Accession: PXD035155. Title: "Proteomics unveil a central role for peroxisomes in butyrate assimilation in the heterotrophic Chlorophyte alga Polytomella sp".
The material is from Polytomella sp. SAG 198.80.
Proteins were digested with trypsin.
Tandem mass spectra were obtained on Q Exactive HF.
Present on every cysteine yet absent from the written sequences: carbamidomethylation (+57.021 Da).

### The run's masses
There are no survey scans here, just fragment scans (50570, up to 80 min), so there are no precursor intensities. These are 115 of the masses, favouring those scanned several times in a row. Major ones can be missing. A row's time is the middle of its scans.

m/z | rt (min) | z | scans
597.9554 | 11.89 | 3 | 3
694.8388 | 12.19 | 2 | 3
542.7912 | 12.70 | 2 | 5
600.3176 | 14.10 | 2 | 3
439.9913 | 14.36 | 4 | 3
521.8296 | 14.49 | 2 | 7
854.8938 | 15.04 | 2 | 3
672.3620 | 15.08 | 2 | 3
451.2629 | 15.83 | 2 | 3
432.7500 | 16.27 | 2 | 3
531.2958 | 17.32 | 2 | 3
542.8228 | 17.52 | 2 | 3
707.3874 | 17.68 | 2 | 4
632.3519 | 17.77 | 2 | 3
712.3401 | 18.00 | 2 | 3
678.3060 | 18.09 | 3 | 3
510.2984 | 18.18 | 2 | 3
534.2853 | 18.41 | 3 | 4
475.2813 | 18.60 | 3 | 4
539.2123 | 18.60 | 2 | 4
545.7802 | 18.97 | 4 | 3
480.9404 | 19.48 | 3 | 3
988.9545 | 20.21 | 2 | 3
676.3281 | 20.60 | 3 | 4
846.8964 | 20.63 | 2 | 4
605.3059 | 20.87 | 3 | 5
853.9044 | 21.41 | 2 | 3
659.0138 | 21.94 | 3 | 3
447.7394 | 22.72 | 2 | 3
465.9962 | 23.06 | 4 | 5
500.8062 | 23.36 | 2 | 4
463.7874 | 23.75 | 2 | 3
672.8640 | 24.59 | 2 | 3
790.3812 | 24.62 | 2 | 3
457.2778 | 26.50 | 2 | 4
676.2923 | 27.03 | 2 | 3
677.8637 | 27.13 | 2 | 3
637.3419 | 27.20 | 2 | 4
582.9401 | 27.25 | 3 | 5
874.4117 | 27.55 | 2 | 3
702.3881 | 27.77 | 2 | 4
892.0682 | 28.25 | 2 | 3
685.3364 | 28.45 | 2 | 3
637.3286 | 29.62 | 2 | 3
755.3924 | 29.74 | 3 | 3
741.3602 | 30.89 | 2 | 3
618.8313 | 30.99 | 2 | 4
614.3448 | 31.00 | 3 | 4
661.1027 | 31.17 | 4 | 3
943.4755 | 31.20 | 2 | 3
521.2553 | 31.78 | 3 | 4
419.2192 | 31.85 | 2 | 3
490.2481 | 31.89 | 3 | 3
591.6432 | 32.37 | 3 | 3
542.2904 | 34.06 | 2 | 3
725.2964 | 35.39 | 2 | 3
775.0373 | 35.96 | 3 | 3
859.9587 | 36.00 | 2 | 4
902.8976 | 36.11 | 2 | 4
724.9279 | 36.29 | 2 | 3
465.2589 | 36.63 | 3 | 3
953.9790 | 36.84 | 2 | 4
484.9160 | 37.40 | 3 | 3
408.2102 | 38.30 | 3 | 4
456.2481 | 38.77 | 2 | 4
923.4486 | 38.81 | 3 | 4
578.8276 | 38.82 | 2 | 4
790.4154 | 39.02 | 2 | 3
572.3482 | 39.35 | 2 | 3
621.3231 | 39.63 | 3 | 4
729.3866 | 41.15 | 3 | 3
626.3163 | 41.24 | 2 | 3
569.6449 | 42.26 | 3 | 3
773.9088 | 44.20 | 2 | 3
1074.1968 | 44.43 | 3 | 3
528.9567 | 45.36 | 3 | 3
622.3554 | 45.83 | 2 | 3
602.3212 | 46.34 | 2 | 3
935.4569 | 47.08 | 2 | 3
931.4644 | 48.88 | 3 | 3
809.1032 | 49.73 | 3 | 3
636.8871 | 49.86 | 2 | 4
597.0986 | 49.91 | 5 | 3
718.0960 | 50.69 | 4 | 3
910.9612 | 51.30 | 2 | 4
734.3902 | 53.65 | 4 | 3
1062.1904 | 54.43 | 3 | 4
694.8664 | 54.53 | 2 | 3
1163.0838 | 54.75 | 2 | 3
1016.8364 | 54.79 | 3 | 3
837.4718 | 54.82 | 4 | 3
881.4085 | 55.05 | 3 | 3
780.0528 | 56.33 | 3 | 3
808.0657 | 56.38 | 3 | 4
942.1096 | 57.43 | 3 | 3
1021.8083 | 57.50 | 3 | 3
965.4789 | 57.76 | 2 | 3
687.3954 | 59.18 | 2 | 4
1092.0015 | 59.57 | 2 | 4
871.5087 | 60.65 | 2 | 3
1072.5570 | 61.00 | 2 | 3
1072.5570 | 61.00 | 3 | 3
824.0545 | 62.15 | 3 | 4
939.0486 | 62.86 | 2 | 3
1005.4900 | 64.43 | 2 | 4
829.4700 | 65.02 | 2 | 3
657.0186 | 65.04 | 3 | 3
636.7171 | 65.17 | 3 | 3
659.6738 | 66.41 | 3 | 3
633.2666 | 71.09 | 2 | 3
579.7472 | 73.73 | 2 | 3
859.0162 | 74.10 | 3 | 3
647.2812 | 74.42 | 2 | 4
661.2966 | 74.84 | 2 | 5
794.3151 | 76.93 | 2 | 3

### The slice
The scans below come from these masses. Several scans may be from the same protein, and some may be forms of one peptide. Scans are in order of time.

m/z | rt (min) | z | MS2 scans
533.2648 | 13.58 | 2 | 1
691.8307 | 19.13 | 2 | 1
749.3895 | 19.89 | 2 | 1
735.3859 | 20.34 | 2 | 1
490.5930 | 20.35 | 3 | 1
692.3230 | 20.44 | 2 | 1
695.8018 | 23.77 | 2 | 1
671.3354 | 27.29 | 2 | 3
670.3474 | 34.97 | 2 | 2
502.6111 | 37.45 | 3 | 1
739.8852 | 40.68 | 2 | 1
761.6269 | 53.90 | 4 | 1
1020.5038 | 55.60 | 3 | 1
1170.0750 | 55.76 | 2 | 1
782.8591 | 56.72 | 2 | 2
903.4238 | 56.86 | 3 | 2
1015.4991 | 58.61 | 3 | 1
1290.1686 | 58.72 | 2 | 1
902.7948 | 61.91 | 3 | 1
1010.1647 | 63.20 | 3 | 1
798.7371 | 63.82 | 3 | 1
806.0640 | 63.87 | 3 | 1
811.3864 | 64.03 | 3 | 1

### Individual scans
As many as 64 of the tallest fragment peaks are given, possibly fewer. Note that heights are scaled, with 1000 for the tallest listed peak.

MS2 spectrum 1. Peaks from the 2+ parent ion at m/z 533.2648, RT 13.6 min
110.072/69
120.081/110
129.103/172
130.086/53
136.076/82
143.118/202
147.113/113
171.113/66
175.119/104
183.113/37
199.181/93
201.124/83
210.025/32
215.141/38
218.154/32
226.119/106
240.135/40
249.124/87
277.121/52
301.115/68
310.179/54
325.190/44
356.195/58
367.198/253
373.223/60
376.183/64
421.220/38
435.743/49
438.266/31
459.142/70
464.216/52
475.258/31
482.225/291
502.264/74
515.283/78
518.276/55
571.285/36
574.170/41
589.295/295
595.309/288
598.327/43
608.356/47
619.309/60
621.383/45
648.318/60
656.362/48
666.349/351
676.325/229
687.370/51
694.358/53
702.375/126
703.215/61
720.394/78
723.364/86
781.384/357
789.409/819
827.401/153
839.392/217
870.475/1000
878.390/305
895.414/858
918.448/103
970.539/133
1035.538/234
Top candidate: FESISEPTR
Match probability: 0.99
Source protein: Mitochondrial carrier protein (PPAR00522_LOCUS8635, A0A7S0UYC6, Polytomella parva)
Peak annotations:
ion	m/z
F immonium	120.08
y1	175.12
a2	249.12
b2	277.12
y3-NH3	356.20
y3	373.22
y4	502.26
y5-H2O	571.29
y5	589.30
y6	702.38
y7	789.41
y8	918.45

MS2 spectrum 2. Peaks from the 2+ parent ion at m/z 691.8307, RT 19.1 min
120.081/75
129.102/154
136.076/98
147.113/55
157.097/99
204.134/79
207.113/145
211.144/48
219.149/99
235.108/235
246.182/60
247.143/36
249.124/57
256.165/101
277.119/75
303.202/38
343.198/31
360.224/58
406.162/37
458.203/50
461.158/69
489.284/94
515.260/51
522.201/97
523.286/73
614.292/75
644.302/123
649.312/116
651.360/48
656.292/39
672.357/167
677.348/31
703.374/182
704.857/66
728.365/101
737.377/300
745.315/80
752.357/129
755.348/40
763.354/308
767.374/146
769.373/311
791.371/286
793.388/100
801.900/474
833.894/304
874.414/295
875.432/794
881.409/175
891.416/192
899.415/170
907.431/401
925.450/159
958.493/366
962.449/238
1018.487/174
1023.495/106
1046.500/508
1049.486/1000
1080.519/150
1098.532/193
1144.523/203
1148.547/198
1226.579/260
Top candidate: YAVSAQNCWVGK
Match probability: 0.99
Source protein: Plastid triose phosphate isomerase (A6XGS7, Polytomella parva)
Peak annotations:
ion	m/z
y1-H2O	129.10
Y immonium	136.08
y1	147.11
y2	204.13
a2	207.11
b2	235.11
y3	303.20
int. NCW	461.16
y4	489.28
y5	649.31
y6	763.35
y7	891.42
y8	962.45
y9	1049.49
y10	1148.55

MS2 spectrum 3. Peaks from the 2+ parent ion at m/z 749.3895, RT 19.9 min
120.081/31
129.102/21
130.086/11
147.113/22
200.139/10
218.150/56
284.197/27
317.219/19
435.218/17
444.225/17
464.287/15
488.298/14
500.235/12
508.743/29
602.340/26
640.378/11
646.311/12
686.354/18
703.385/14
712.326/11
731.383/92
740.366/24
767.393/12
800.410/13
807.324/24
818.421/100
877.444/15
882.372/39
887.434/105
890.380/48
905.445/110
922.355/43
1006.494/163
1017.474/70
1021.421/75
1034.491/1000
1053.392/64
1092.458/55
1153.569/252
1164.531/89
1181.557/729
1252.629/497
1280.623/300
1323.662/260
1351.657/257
Top candidate: RAIFNESSEFVAK
Match probability: 0.99
Source protein: Plastid triose phosphate isomerase (A6XGS7, Polytomella parva)
Peak annotations:
ion	m/z
F immonium	120.08
y1-H2O	129.10
y1-NH3	130.09
y1	147.11
y2-H2O	200.14
y2	218.15
y3	317.22
b8-H2O++	444.23
y4	464.29
b4	488.30
b9-H2O++	508.74
b5	602.34
a6	703.39
b6	731.38
y7	767.39
b7-H2O	800.41
b7	818.42
b8-H2O	887.43
b8	905.45
a9	1006.49
b9	1034.49
a10	1153.57
b10-NH3	1164.53
b10	1181.56
y11-H2O	1252.63
b11	1280.62
y12-H2O	1323.66
b12	1351.66

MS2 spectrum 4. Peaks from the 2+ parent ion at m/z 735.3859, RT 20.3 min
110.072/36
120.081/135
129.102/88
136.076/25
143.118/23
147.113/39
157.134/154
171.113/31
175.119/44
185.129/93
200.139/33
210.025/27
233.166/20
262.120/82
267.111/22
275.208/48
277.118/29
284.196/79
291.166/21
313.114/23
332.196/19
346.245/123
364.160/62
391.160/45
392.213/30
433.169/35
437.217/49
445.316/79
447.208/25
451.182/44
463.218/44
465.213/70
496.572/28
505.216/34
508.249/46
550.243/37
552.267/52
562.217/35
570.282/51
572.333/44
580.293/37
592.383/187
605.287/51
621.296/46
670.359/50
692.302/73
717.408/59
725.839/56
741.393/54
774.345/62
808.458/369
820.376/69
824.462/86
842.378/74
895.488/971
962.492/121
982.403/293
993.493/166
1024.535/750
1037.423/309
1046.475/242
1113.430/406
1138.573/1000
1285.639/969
Top candidate: AIFNESSEFVAKK
Match probability: 0.99
Source protein: Plastid triose phosphate isomerase (A6XGS7, Polytomella parva)
Peak annotations:
ion	m/z
F immonium	120.08
y1-H2O	129.10
int. VA-CO	143.12
y1	147.11
a2	157.13
int. VA	171.11
b2	185.13
int. AK	200.14
int. FN	262.12
y2	275.21
int. EF	277.12
b3	332.20
y3	346.25
int. FNE	391.16
y4	445.32
int. SSEF	451.18
int. SEFV	463.22
y5	592.38
y7	808.46
y8	895.49
y9	1024.54
y10	1138.57
y11	1285.64

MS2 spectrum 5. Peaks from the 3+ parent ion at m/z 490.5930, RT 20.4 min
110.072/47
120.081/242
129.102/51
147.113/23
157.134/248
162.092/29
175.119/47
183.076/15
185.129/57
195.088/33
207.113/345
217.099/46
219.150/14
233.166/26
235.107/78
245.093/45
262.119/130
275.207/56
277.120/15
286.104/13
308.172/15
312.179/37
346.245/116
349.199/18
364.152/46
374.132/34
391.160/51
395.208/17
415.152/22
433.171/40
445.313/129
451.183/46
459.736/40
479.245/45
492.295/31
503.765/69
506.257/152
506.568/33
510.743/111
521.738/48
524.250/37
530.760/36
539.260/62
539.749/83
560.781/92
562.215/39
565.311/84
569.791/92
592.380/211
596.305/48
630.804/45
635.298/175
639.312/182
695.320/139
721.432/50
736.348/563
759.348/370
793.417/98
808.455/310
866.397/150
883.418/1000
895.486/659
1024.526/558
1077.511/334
Same neutral mass as scan 4, in a different charge state and at about the same time. Recurring here: that scan's y1, y2, y3, y4, y5, y7, y8 and y9.
Top candidate: AIFNESSEFVAKK
Match probability: 0.99
Source protein: Plastid triose phosphate isomerase (A6XGS7, Polytomella parva)
Peak annotations:
ion	m/z
F immonium	120.08
y1-H2O	129.10
y1	147.11
a2	157.13
b2	185.13
y2	275.21
y3	346.25
int. SEF	364.15
int. FNE	391.16
y4	445.31
int. SSEF	451.18
y9-H2O++	503.77
y10-H2O++	560.78
y10++	569.79
y5	592.38
y6	721.43
y7	808.46
y8	895.49
y9	1024.53

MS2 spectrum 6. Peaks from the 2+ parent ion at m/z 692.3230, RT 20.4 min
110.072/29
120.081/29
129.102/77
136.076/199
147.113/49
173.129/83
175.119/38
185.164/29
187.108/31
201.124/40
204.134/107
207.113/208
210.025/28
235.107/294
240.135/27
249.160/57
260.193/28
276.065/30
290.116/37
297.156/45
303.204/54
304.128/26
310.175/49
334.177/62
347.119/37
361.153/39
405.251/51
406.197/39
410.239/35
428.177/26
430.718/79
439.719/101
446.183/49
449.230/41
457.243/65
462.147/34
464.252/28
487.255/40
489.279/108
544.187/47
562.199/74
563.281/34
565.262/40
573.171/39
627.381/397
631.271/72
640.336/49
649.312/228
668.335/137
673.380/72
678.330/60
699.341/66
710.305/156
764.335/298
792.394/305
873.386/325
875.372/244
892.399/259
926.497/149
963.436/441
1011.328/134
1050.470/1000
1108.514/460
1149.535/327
Against scan 2, this peptide measures about 0.98 Da heavier. The peaks in common include that scan's b2, y1, y2, y3, y4 and y5. Moved by the same mass: that scan's y6 to 764.34, y7 to 892.40, y8 to 963.44, y9 to 1050.47, y10 to 1149.54.
Top candidate: YAVSAQN[Deamidated]CWVGK
Match probability: 0.99
Source protein: Plastid triose phosphate isomerase (A6XGS7, Polytomella parva)
Peak annotations:
ion	m/z
y1-H2O	129.10
Y immonium	136.08
y1	147.11
y2-NH3	187.11
y2	204.13
a2	207.11
b2	235.11
int. N[Deamidated]C	276.07
y3	303.20
b3	334.18
int. CW	347.12
int. CWV	446.18
int. N[Deamidated]CW	462.15
y4	489.28
y5	649.31
y6	764.34
y7-NH3	875.37
y7	892.40
y8	963.44
y9	1050.47
y10	1149.54

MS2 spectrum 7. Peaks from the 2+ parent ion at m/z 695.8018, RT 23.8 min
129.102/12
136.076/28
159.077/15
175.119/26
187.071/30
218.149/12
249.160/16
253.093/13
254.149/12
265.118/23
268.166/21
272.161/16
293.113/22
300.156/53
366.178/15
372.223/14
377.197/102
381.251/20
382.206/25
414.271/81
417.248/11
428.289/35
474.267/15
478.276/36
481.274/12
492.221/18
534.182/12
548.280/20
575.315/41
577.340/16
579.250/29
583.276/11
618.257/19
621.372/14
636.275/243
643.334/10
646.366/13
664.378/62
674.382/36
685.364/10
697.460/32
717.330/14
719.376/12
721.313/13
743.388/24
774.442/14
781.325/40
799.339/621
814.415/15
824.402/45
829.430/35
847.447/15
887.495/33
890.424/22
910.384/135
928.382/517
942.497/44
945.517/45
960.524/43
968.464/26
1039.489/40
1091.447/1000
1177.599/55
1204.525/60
Top candidate: DAIYEYGSDAMR
Match probability: 0.99
Source protein: leucine--tRNA ligase (PPAR00522_LOCUS6220, A0A7S0UUZ6, Polytomella parva)
Peak annotations:
ion	m/z
Y immonium	136.08
a2	159.08
y1	175.12
b2	187.07
int. YE-CO	265.12
a3	272.16
int. YE	293.11
b3	300.16
y3	377.20
y4	492.22
y5	579.25
y6	636.28
y7-H2O	781.33
y7	799.34
y8	928.38
y9	1091.45
y10	1204.53
Likely interfering peptide: EKHPNLQIIAGNVVTGAQAK [z=3] - y2 218.15, y4 417.25, y5 474.27, y6 575.32, y7 674.38, b7 847.45, y9 887.50, b8 960.52

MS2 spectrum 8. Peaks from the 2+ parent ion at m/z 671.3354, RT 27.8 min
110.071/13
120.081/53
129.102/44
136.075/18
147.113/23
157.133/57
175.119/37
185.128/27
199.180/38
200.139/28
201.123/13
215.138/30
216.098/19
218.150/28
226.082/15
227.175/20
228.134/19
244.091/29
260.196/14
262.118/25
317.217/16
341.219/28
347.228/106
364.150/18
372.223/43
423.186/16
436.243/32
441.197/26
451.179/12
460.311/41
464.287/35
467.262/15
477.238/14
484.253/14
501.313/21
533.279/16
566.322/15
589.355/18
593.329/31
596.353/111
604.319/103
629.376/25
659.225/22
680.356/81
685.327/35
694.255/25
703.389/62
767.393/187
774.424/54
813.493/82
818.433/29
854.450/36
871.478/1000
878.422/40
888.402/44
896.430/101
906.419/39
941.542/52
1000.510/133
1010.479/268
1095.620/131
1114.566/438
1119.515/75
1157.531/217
Compared with scan 5, the neutral mass is about 128.10 Da lighter. Shared peaks include that scan's b2 and y1. Moved by the same mass: scan 5's y3 to 218.15 (y2 here), y4 to 317.22 (y3 here), y5 to 464.29 (y4 here), y6 to 593.33 (y5 here), y7 to 680.36 (y6 here).
Top candidate: AIFNESSEFVAK
Match probability: 0.99
Source protein: Plastid triose phosphate isomerase (A6XGS7, Polytomella parva)
Peak annotations:
ion	m/z
F immonium	120.08
y1-H2O	129.10
y1	147.11
a2	157.13
b2	185.13
y2-H2O	200.14
y2-NH3	201.12
y2	218.15
y3	317.22
int. SEF	364.15
int. SSEF	451.18
y4	464.29
y5	593.33
y6	680.36
y7	767.39
y8-H2O	878.42
y8	896.43
y9	1010.48
y10	1157.53

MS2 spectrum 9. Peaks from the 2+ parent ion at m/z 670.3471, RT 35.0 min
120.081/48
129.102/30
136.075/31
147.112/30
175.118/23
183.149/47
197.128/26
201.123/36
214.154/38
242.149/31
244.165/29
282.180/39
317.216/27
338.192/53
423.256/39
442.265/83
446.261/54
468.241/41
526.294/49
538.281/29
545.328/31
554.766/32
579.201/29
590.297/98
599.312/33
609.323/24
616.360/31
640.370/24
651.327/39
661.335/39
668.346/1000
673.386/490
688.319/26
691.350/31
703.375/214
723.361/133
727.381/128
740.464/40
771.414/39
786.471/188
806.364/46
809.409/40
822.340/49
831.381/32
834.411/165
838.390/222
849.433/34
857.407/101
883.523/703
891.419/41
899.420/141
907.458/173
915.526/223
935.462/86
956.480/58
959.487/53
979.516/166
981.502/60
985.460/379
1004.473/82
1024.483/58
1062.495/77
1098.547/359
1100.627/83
Top candidate: QLIFDNADYIK
Match probability: 0.99
Source protein: leucine--tRNA ligase (PPAR00522_LOCUS6220, A0A7S0UUZ6, Polytomella parva)
Peak annotations:
ion	m/z
F immonium	120.08
y1-H2O	129.10
Y immonium	136.08
y1	147.11
a2	214.15
b2	242.15
y3	423.26
y4	538.28
b5-H2O	599.31
y5	609.32
p-H2O++	661.34
y6	723.36
y7	838.39
b8-H2O	899.42
y8	985.46
b9-H2O	1062.50
y9	1098.55

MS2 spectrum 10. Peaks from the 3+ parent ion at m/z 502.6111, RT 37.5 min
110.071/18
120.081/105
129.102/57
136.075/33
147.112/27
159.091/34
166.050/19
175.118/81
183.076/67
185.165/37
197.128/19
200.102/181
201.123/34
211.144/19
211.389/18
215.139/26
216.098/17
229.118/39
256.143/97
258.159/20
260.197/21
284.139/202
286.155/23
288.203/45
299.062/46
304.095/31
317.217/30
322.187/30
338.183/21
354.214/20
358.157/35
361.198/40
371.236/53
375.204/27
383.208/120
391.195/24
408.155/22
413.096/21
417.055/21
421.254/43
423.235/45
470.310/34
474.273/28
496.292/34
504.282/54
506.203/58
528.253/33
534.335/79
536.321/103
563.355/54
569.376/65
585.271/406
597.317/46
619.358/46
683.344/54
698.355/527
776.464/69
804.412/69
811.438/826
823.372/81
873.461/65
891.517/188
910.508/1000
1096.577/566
Top candidate: AQIPWVILGHSER
Match probability: 0.99
Source protein: Plastid triose phosphate isomerase (A6XGS7, Polytomella parva)
Peak annotations:
ion	m/z
H immonium	110.07
W immonium	159.09
y1	175.12
b2-NH3	183.08
b2	200.10
int. IP	211.14
int. PW-CO	256.14
int. WV-CO	258.16
int. PW	284.14
int. WV	286.16
int. PWV	383.21
y3	391.20
int. ILGH	421.25
int. IPWV	496.29
y4	528.25
y5	585.27
y10++	597.32
y6	698.36
y7	811.44
y8	910.51
y9	1096.58

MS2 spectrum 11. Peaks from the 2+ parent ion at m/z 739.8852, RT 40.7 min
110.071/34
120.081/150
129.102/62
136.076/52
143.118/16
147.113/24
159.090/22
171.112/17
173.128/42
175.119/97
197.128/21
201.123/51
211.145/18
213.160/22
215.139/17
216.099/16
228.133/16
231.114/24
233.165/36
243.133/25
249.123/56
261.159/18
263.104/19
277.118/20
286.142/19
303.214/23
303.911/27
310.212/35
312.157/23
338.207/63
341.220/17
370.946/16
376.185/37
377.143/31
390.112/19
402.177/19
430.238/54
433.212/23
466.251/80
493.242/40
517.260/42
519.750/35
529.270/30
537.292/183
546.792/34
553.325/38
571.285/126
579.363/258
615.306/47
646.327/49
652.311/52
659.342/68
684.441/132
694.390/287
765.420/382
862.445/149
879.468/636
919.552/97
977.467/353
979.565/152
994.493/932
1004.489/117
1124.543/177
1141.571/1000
Top candidate: [Gln->pyro-Glu]-QLIFDNADYIKR
Match probability: 0.99
Source protein: leucine--tRNA ligase (PPAR00522_LOCUS6220, A0A7S0UUZ6, Polytomella parva)
Peak annotations:
ion	m/z
F immonium	120.08
Y immonium	136.08
y1	175.12
a2	197.13
int. IF-CO	233.17
int. IF	261.16
int. FD	263.10
y2	303.21
a3	310.21
b3	338.21
int. IFD	376.19
int. FDN	377.14
y9++	571.29
y4	579.36
y5	694.39
y6	765.42
y7-NH3	862.45
y7	879.47
y8-NH3	977.47
y8	994.49
y9-NH3	1124.54
y9	1141.57

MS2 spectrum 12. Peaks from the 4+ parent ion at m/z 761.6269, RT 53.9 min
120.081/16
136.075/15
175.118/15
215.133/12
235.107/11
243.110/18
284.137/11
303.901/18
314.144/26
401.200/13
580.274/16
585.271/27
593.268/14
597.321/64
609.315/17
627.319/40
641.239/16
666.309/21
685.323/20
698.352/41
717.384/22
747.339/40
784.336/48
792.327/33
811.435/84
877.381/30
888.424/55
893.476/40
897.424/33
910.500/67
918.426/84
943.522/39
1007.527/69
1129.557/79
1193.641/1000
Compared with scan 10, this peptide measures about 1537.67 Da heavier. Recurring here: that scan's y1, y5, y6, y7, y8 and y10++.
Top candidate: NGAYTGEVSADM[Oxidation]LVNAQIPWVILGHSER
Match probability: 0.90
Source protein: Plastid triose phosphate isomerase (A6XGS7, Polytomella parva)
Peak annotations:
ion	m/z
Y immonium	136.08
y1	175.12
int. AY	235.11
b3	243.11
y5-H2O++	284.14
int. NAQ	314.14
y5	585.27
y10++	597.32
y6	698.35
y7	811.44
y8-NH3	893.48
y8	910.50
y10	1193.64

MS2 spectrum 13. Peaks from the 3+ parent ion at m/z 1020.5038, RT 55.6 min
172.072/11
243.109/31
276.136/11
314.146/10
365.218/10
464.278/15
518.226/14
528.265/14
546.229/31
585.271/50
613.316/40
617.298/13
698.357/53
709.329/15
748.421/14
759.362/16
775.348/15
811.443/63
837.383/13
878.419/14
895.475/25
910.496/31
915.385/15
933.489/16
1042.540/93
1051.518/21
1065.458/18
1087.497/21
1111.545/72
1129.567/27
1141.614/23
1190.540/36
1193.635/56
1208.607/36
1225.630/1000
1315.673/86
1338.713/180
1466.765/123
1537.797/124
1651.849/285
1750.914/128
Top candidate: NGAYTGEVSADMLVNAQIPW[Dioxidation]VILGHSER
Match probability: 0.40
Source protein: Plastid triose phosphate isomerase (A6XGS7, Polytomella parva), if the peptide is right
Peak annotations:
ion	m/z
b2	172.07
b3	243.11
int. NAQ	314.15
b6-H2O	546.23
y5	585.27
y10++	613.32
y6	698.36
y7	811.44
y8	910.50
b11	1065.46
y9-NH3	1111.55
y10-NH3	1208.61
y10	1225.63
y11	1338.71
y12	1466.77
y13	1537.80
y14	1651.85
y15	1750.91

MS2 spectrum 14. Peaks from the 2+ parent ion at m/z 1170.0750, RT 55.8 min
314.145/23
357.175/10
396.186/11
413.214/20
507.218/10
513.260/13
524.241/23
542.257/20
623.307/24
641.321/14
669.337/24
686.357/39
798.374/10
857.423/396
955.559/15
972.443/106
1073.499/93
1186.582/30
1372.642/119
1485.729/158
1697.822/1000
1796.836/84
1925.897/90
Top candidate: no reliable match
Several fragments fit a peptide of similar m/z: GQQVEVPDIWLTDGNPWEVR [z=2] - b3 314.15, b4 413.21, b5 542.26, b6 641.32, y7 857.42, y9 1073.50, y10 1186.58, y14 1697.82

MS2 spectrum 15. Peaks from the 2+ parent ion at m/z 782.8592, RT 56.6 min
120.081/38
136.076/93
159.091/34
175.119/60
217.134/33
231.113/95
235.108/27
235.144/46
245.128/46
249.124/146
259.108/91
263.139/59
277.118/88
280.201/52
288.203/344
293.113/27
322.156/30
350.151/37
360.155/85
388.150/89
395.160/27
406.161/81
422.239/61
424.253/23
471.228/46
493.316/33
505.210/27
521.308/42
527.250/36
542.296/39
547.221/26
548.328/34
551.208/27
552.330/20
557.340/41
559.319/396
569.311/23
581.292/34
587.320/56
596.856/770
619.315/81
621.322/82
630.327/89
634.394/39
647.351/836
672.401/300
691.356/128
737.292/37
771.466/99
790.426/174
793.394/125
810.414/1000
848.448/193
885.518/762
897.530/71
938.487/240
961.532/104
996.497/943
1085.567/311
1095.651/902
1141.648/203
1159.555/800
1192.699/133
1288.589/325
Top candidate: EFEYWYPFDLR
Match probability: 0.99
Source protein: leucine--tRNA ligase (PPAR00522_LOCUS6220, A0A7S0UUZ6, Polytomella parva)
Peak annotations:
ion	m/z
F immonium	120.08
Y immonium	136.08
W immonium	159.09
y1	175.12
int. PF-CO	217.13
int. PF	245.13
a2	249.12
b2-H2O	259.11
b2	277.12
y2	288.20
int. EY	293.11
int. YW-CO	322.16
int. YW	350.15
int. PFD	360.16
b3-H2O	388.15
b3	406.16
b4-H2O	551.21
y5-NH3	630.33
y5	647.35
b5-H2O	737.29
y6-NH3	793.39
y6	810.41
y7	996.50
y8	1159.56
y9	1288.59

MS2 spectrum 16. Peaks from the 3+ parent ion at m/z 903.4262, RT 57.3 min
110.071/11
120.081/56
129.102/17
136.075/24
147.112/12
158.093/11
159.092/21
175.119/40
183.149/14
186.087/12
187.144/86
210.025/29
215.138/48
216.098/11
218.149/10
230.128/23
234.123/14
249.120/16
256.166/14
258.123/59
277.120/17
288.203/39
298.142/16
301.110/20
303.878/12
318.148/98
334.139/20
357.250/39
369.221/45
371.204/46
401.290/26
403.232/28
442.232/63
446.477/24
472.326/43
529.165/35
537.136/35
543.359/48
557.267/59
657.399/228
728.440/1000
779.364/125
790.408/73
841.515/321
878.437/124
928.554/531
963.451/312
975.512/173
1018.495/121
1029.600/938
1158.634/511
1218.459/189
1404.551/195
Top candidate: WALADAGDGMDDANFETSIANAAILR
Match probability: 0.99
Source protein: leucine--tRNA ligase (PPAR00522_LOCUS6220, A0A7S0UUZ6, Polytomella parva)
Peak annotations:
ion	m/z
F immonium	120.08
y1-NH3	158.09
W immonium	159.09
y1	175.12
int. AN	186.09
a2	230.13
int. FE-CO	249.12
int. ALA	256.17
b2	258.12
int. FE	277.12
y2	288.20
b3	371.20
y3	401.29
y4	472.33
y5	543.36
b5	557.27
y6	657.40
y7	728.44
y8	841.52
y9	928.55
y10	1029.60
y11	1158.63
b12	1218.46

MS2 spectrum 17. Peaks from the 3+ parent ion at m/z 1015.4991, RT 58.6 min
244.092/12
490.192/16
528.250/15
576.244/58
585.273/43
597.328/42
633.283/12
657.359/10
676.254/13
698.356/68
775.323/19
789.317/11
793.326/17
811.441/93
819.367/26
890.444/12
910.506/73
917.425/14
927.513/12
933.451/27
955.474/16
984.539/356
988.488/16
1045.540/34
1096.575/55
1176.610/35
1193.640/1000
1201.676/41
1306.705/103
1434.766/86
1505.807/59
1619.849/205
Against scan 12, this peptide measures about 1.00 Da heavier. The peaks in common include scan 12's y5, y6, y7, y8, y10 and y10++.
Top candidate: N[Deamidated]GAYTGEVSADM[Oxidation]LVNAQIPWVILGHSER
Match probability: 0.85
Source protein: Plastid triose phosphate isomerase (A6XGS7, Polytomella parva)
Peak annotations:
ion	m/z
b3	244.09
b5-H2O	490.19
y4	528.25
y5	585.27
y10++	597.33
b7-H2O	676.25
y6	698.36
b8-H2O	775.32
b8	793.33
y7	811.44
y8	910.51
y9	1096.58
y10-NH3	1176.61
y10	1193.64
y11	1306.71
y12	1434.77
y13	1505.81
y14	1619.85

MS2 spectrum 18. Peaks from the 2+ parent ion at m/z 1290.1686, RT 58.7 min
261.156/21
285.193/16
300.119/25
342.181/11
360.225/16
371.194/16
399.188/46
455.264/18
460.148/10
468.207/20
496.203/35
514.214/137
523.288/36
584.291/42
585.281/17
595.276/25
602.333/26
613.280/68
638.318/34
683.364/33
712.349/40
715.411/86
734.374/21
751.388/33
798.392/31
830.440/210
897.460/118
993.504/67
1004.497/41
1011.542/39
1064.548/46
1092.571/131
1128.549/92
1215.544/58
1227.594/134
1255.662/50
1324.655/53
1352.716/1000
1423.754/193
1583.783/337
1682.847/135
Top candidate: GKVPSDVDVVCAPPFLFLDYVNK
Match probability: 0.99
Source protein: Plastid triose phosphate isomerase (A6XGS7, Polytomella parva)
Peak annotations:
ion	m/z
y2	261.16
b3	285.19
int. PSD	300.12
int. PPF	342.18
y3	360.23
int. PPFL	455.26
int. PSDVD	514.21
y4	523.29
b6	584.29
int. PPFLF	602.33
int. PSDVDV	613.28
y5	638.32
b7	683.36
int. PPFLFL	715.41
y6-NH3	734.37
y6	751.39
b8	798.39
b9	897.46
y8	1011.54
b12	1227.59
y10	1255.66
b13	1324.66
y11	1352.72
y12	1423.75
y13	1583.78
y14	1682.85

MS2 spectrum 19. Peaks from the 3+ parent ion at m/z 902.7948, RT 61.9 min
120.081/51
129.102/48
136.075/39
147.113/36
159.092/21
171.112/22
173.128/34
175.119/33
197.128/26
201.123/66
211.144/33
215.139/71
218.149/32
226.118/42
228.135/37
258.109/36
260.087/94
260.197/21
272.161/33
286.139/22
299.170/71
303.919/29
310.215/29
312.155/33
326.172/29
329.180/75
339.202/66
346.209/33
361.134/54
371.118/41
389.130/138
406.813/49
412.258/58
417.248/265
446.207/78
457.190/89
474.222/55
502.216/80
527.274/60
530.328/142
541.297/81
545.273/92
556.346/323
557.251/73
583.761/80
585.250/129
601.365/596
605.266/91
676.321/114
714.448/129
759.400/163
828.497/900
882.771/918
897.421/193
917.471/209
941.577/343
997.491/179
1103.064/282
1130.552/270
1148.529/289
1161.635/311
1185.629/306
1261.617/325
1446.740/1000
Top candidate: SGDELTLMADKVFDNEINIAIAQAK
Match probability: 0.99
Source protein: leucine--tRNA ligase (PPAR00522_LOCUS6220, A0A7S0UUZ6, Polytomella parva)
Peak annotations:
ion	m/z
F immonium	120.08
y1-H2O	129.10
y1	147.11
int. LT-H2O	197.13
y2-NH3	201.12
int. LT	215.14
y2	218.15
int. IN	228.14
b3	260.09
int. NIA	299.17
y3-NH3	329.18
y3	346.21
a4	361.13
b4-H2O	371.12
b4	389.13
int. INIA	412.26
y4	417.25
int. MADK	446.21
a5	474.22
b5	502.22
y5	530.33
b6-H2O	585.25
y6	601.37
y7	714.45
y8	828.50
y9	941.58

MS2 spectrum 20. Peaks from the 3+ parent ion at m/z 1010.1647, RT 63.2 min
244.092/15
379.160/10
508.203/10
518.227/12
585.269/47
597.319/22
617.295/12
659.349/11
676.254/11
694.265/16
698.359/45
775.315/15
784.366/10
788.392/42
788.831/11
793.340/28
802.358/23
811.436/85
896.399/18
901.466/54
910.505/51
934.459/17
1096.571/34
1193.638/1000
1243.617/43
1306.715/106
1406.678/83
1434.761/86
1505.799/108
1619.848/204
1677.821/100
Relative to scan 17, the neutral mass is about 16.00 Da lighter. Recurring here: scan 17's y8, y9, y10, y10++, y11, y12, y13 and y14.
Top candidate: N[Deamidated]GAYTGEVSADMLVNAQIPWVILGHSER
Match probability: 0.98
Source protein: Plastid triose phosphate isomerase (A6XGS7, Polytomella parva)
Peak annotations:
ion	m/z
b3	244.09
b5	508.20
y5	585.27
y10++	597.32
b7-H2O	676.25
b7	694.27
y6	698.36
b8-H2O	775.32
b8	793.34
y7	811.44
y8	910.51
y9	1096.57
y10	1193.64
y11	1306.72
y12	1434.76
y13	1505.80
y14	1619.85

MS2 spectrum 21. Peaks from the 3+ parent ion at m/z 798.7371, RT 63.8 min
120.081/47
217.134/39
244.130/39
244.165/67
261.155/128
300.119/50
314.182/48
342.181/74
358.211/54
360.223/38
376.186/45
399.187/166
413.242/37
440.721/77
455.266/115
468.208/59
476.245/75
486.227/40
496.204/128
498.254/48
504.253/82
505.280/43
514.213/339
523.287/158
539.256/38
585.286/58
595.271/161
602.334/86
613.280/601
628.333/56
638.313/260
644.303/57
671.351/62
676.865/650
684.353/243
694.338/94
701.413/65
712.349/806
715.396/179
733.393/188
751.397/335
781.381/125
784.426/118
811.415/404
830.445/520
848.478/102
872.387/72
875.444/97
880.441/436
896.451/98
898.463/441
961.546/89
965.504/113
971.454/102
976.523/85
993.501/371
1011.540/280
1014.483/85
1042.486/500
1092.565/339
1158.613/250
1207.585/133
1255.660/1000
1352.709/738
Relative to scan 18, the neutral mass is about 185.13 Da lighter. The peaks in common include scan 18's y2, y3, y4, y5, y6, y8, y10 and y11.
Top candidate: VPSDVDVVCAPPFLFLDYVNK
Match probability: 0.99
Source protein: Plastid triose phosphate isomerase (A6XGS7, Polytomella parva)
Peak annotations:
ion	m/z
F immonium	120.08
y2-NH3	244.13
y2	261.16
int. PSD	300.12
int. PPF	342.18
int. PFL	358.21
y3	360.22
int. FLD	376.19
b4	399.19
int. PPFL	455.27
b5	498.25
int. PFLF	505.28
int. PSDVD	514.21
y4	523.29
a6	585.29
b6-H2O	595.27
int. PPFLF	602.33
b6	613.28
y10++	628.33
y5	638.31
y11++	676.87
a7	684.35
b7-H2O	694.34
b7	712.35
y6-H2O	733.39
y6	751.40
b8	811.42
y7-H2O	880.44
y7	898.46
b9	971.45
y8	1011.54
a10	1014.48
b10	1042.49
y9	1158.61
y10	1255.66
y11	1352.71

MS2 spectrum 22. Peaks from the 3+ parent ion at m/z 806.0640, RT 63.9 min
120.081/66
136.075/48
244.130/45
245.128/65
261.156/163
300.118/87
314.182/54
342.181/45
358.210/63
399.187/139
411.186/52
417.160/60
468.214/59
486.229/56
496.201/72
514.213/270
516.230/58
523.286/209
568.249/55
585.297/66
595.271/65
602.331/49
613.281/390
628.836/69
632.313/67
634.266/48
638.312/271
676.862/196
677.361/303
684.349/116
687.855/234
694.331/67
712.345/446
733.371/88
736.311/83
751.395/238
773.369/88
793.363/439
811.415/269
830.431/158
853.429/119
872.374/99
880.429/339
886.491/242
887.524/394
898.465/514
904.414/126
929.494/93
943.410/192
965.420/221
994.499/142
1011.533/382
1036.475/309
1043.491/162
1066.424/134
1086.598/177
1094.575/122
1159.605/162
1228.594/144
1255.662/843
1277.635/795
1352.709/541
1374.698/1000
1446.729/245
Top candidate: unidentified

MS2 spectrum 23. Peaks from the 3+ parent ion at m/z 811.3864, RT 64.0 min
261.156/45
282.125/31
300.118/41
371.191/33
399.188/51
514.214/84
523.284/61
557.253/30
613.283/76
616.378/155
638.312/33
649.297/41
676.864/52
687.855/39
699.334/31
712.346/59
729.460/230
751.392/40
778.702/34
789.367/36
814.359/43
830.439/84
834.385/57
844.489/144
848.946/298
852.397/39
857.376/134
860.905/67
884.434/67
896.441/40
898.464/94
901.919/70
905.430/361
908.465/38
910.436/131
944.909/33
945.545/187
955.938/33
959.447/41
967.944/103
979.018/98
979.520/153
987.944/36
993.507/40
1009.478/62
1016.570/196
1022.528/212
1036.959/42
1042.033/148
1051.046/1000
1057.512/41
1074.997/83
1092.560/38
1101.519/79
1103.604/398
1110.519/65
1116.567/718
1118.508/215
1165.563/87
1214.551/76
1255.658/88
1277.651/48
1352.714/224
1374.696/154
Top candidate: no peptide assigned

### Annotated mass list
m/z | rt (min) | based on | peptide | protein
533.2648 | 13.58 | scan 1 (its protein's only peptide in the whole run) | FESISEPTR | Mitochondrial carrier protein (A0A7S0UYC6) (rests on one peptide)
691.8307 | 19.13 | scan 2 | YAVSAQNCWVGK | Plastid triose phosphate isomerase (A6XGS7)
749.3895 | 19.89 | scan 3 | RAIFNESSEFVAK | Plastid triose phosphate isomerase (A6XGS7)
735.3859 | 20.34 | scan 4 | AIFNESSEFVAKK | Plastid triose phosphate isomerase (A6XGS7)
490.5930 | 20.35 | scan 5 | AIFNESSEFVAKK | Plastid triose phosphate isomerase (A6XGS7)
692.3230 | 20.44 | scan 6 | YAVSAQN[Deamidated]CWVGK | Plastid triose phosphate isomerase (A6XGS7)
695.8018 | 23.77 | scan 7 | DAIYEYGSDAMR | leucine--tRNA ligase (A0A7S0UUZ6)
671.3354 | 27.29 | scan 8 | AIFNESSEFVAK | Plastid triose phosphate isomerase (A6XGS7)
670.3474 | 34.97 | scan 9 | QLIFDNADYIK | leucine--tRNA ligase (A0A7S0UUZ6)
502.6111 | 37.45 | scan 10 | AQIPWVILGHSER | Plastid triose phosphate isomerase (A6XGS7)
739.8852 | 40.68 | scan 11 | [Gln->pyro-Glu]-QLIFDNADYIKR | leucine--tRNA ligase (A0A7S0UUZ6)
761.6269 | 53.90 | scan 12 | NGAYTGEVSADM[Oxidation]LVNAQIPWVILGHSER | Plastid triose phosphate isomerase (A6XGS7)
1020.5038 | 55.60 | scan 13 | NGAYTGEVSADMLVNAQIPW[Dioxidation]VILGHSER (only a guess) | Plastid triose phosphate isomerase (A6XGS7), if the peptide is right
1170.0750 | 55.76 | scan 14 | no label | -
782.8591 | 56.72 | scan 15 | EFEYWYPFDLR | leucine--tRNA ligase (A0A7S0UUZ6)
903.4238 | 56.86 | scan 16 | WALADAGDGMDDANFETSIANAAILR | leucine--tRNA ligase (A0A7S0UUZ6)
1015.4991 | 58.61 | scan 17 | N[Deamidated]GAYTGEVSADM[Oxidation]LVNAQIPWVILGHSER | Plastid triose phosphate isomerase (A6XGS7)
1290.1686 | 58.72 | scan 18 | GKVPSDVDVVCAPPFLFLDYVNK | Plastid triose phosphate isomerase (A6XGS7)
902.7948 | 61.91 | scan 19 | SGDELTLMADKVFDNEINIAIAQAK | leucine--tRNA ligase (A0A7S0UUZ6)
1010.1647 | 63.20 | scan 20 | N[Deamidated]GAYTGEVSADMLVNAQIPWVILGHSER | Plastid triose phosphate isomerase (A6XGS7)
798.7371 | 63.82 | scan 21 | VPSDVDVVCAPPFLFLDYVNK | Plastid triose phosphate isomerase (A6XGS7)
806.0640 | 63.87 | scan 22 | no label | -
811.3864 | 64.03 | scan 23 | no label | -

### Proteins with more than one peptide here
- Scans 2, 3, 4, 5, 6, 8, 10, 12, 17, 18, 20 and 21: 8 peptides of Plastid triose phosphate isomerase (A6XGS7, Polytomella parva). These scans cover residues 64-86 and 93-146 of its 226 residues. Scan 13 may belong here too.
- Scans 7, 9, 11, 15, 16 and 19: 6 peptides of leucine--tRNA ligase (PPAR00522_LOCUS6220, A0A7S0UUZ6, Polytomella parva). These scans cover residues 672-682, 740-777, 801-825 and 1062-1073 of its 1124 residues.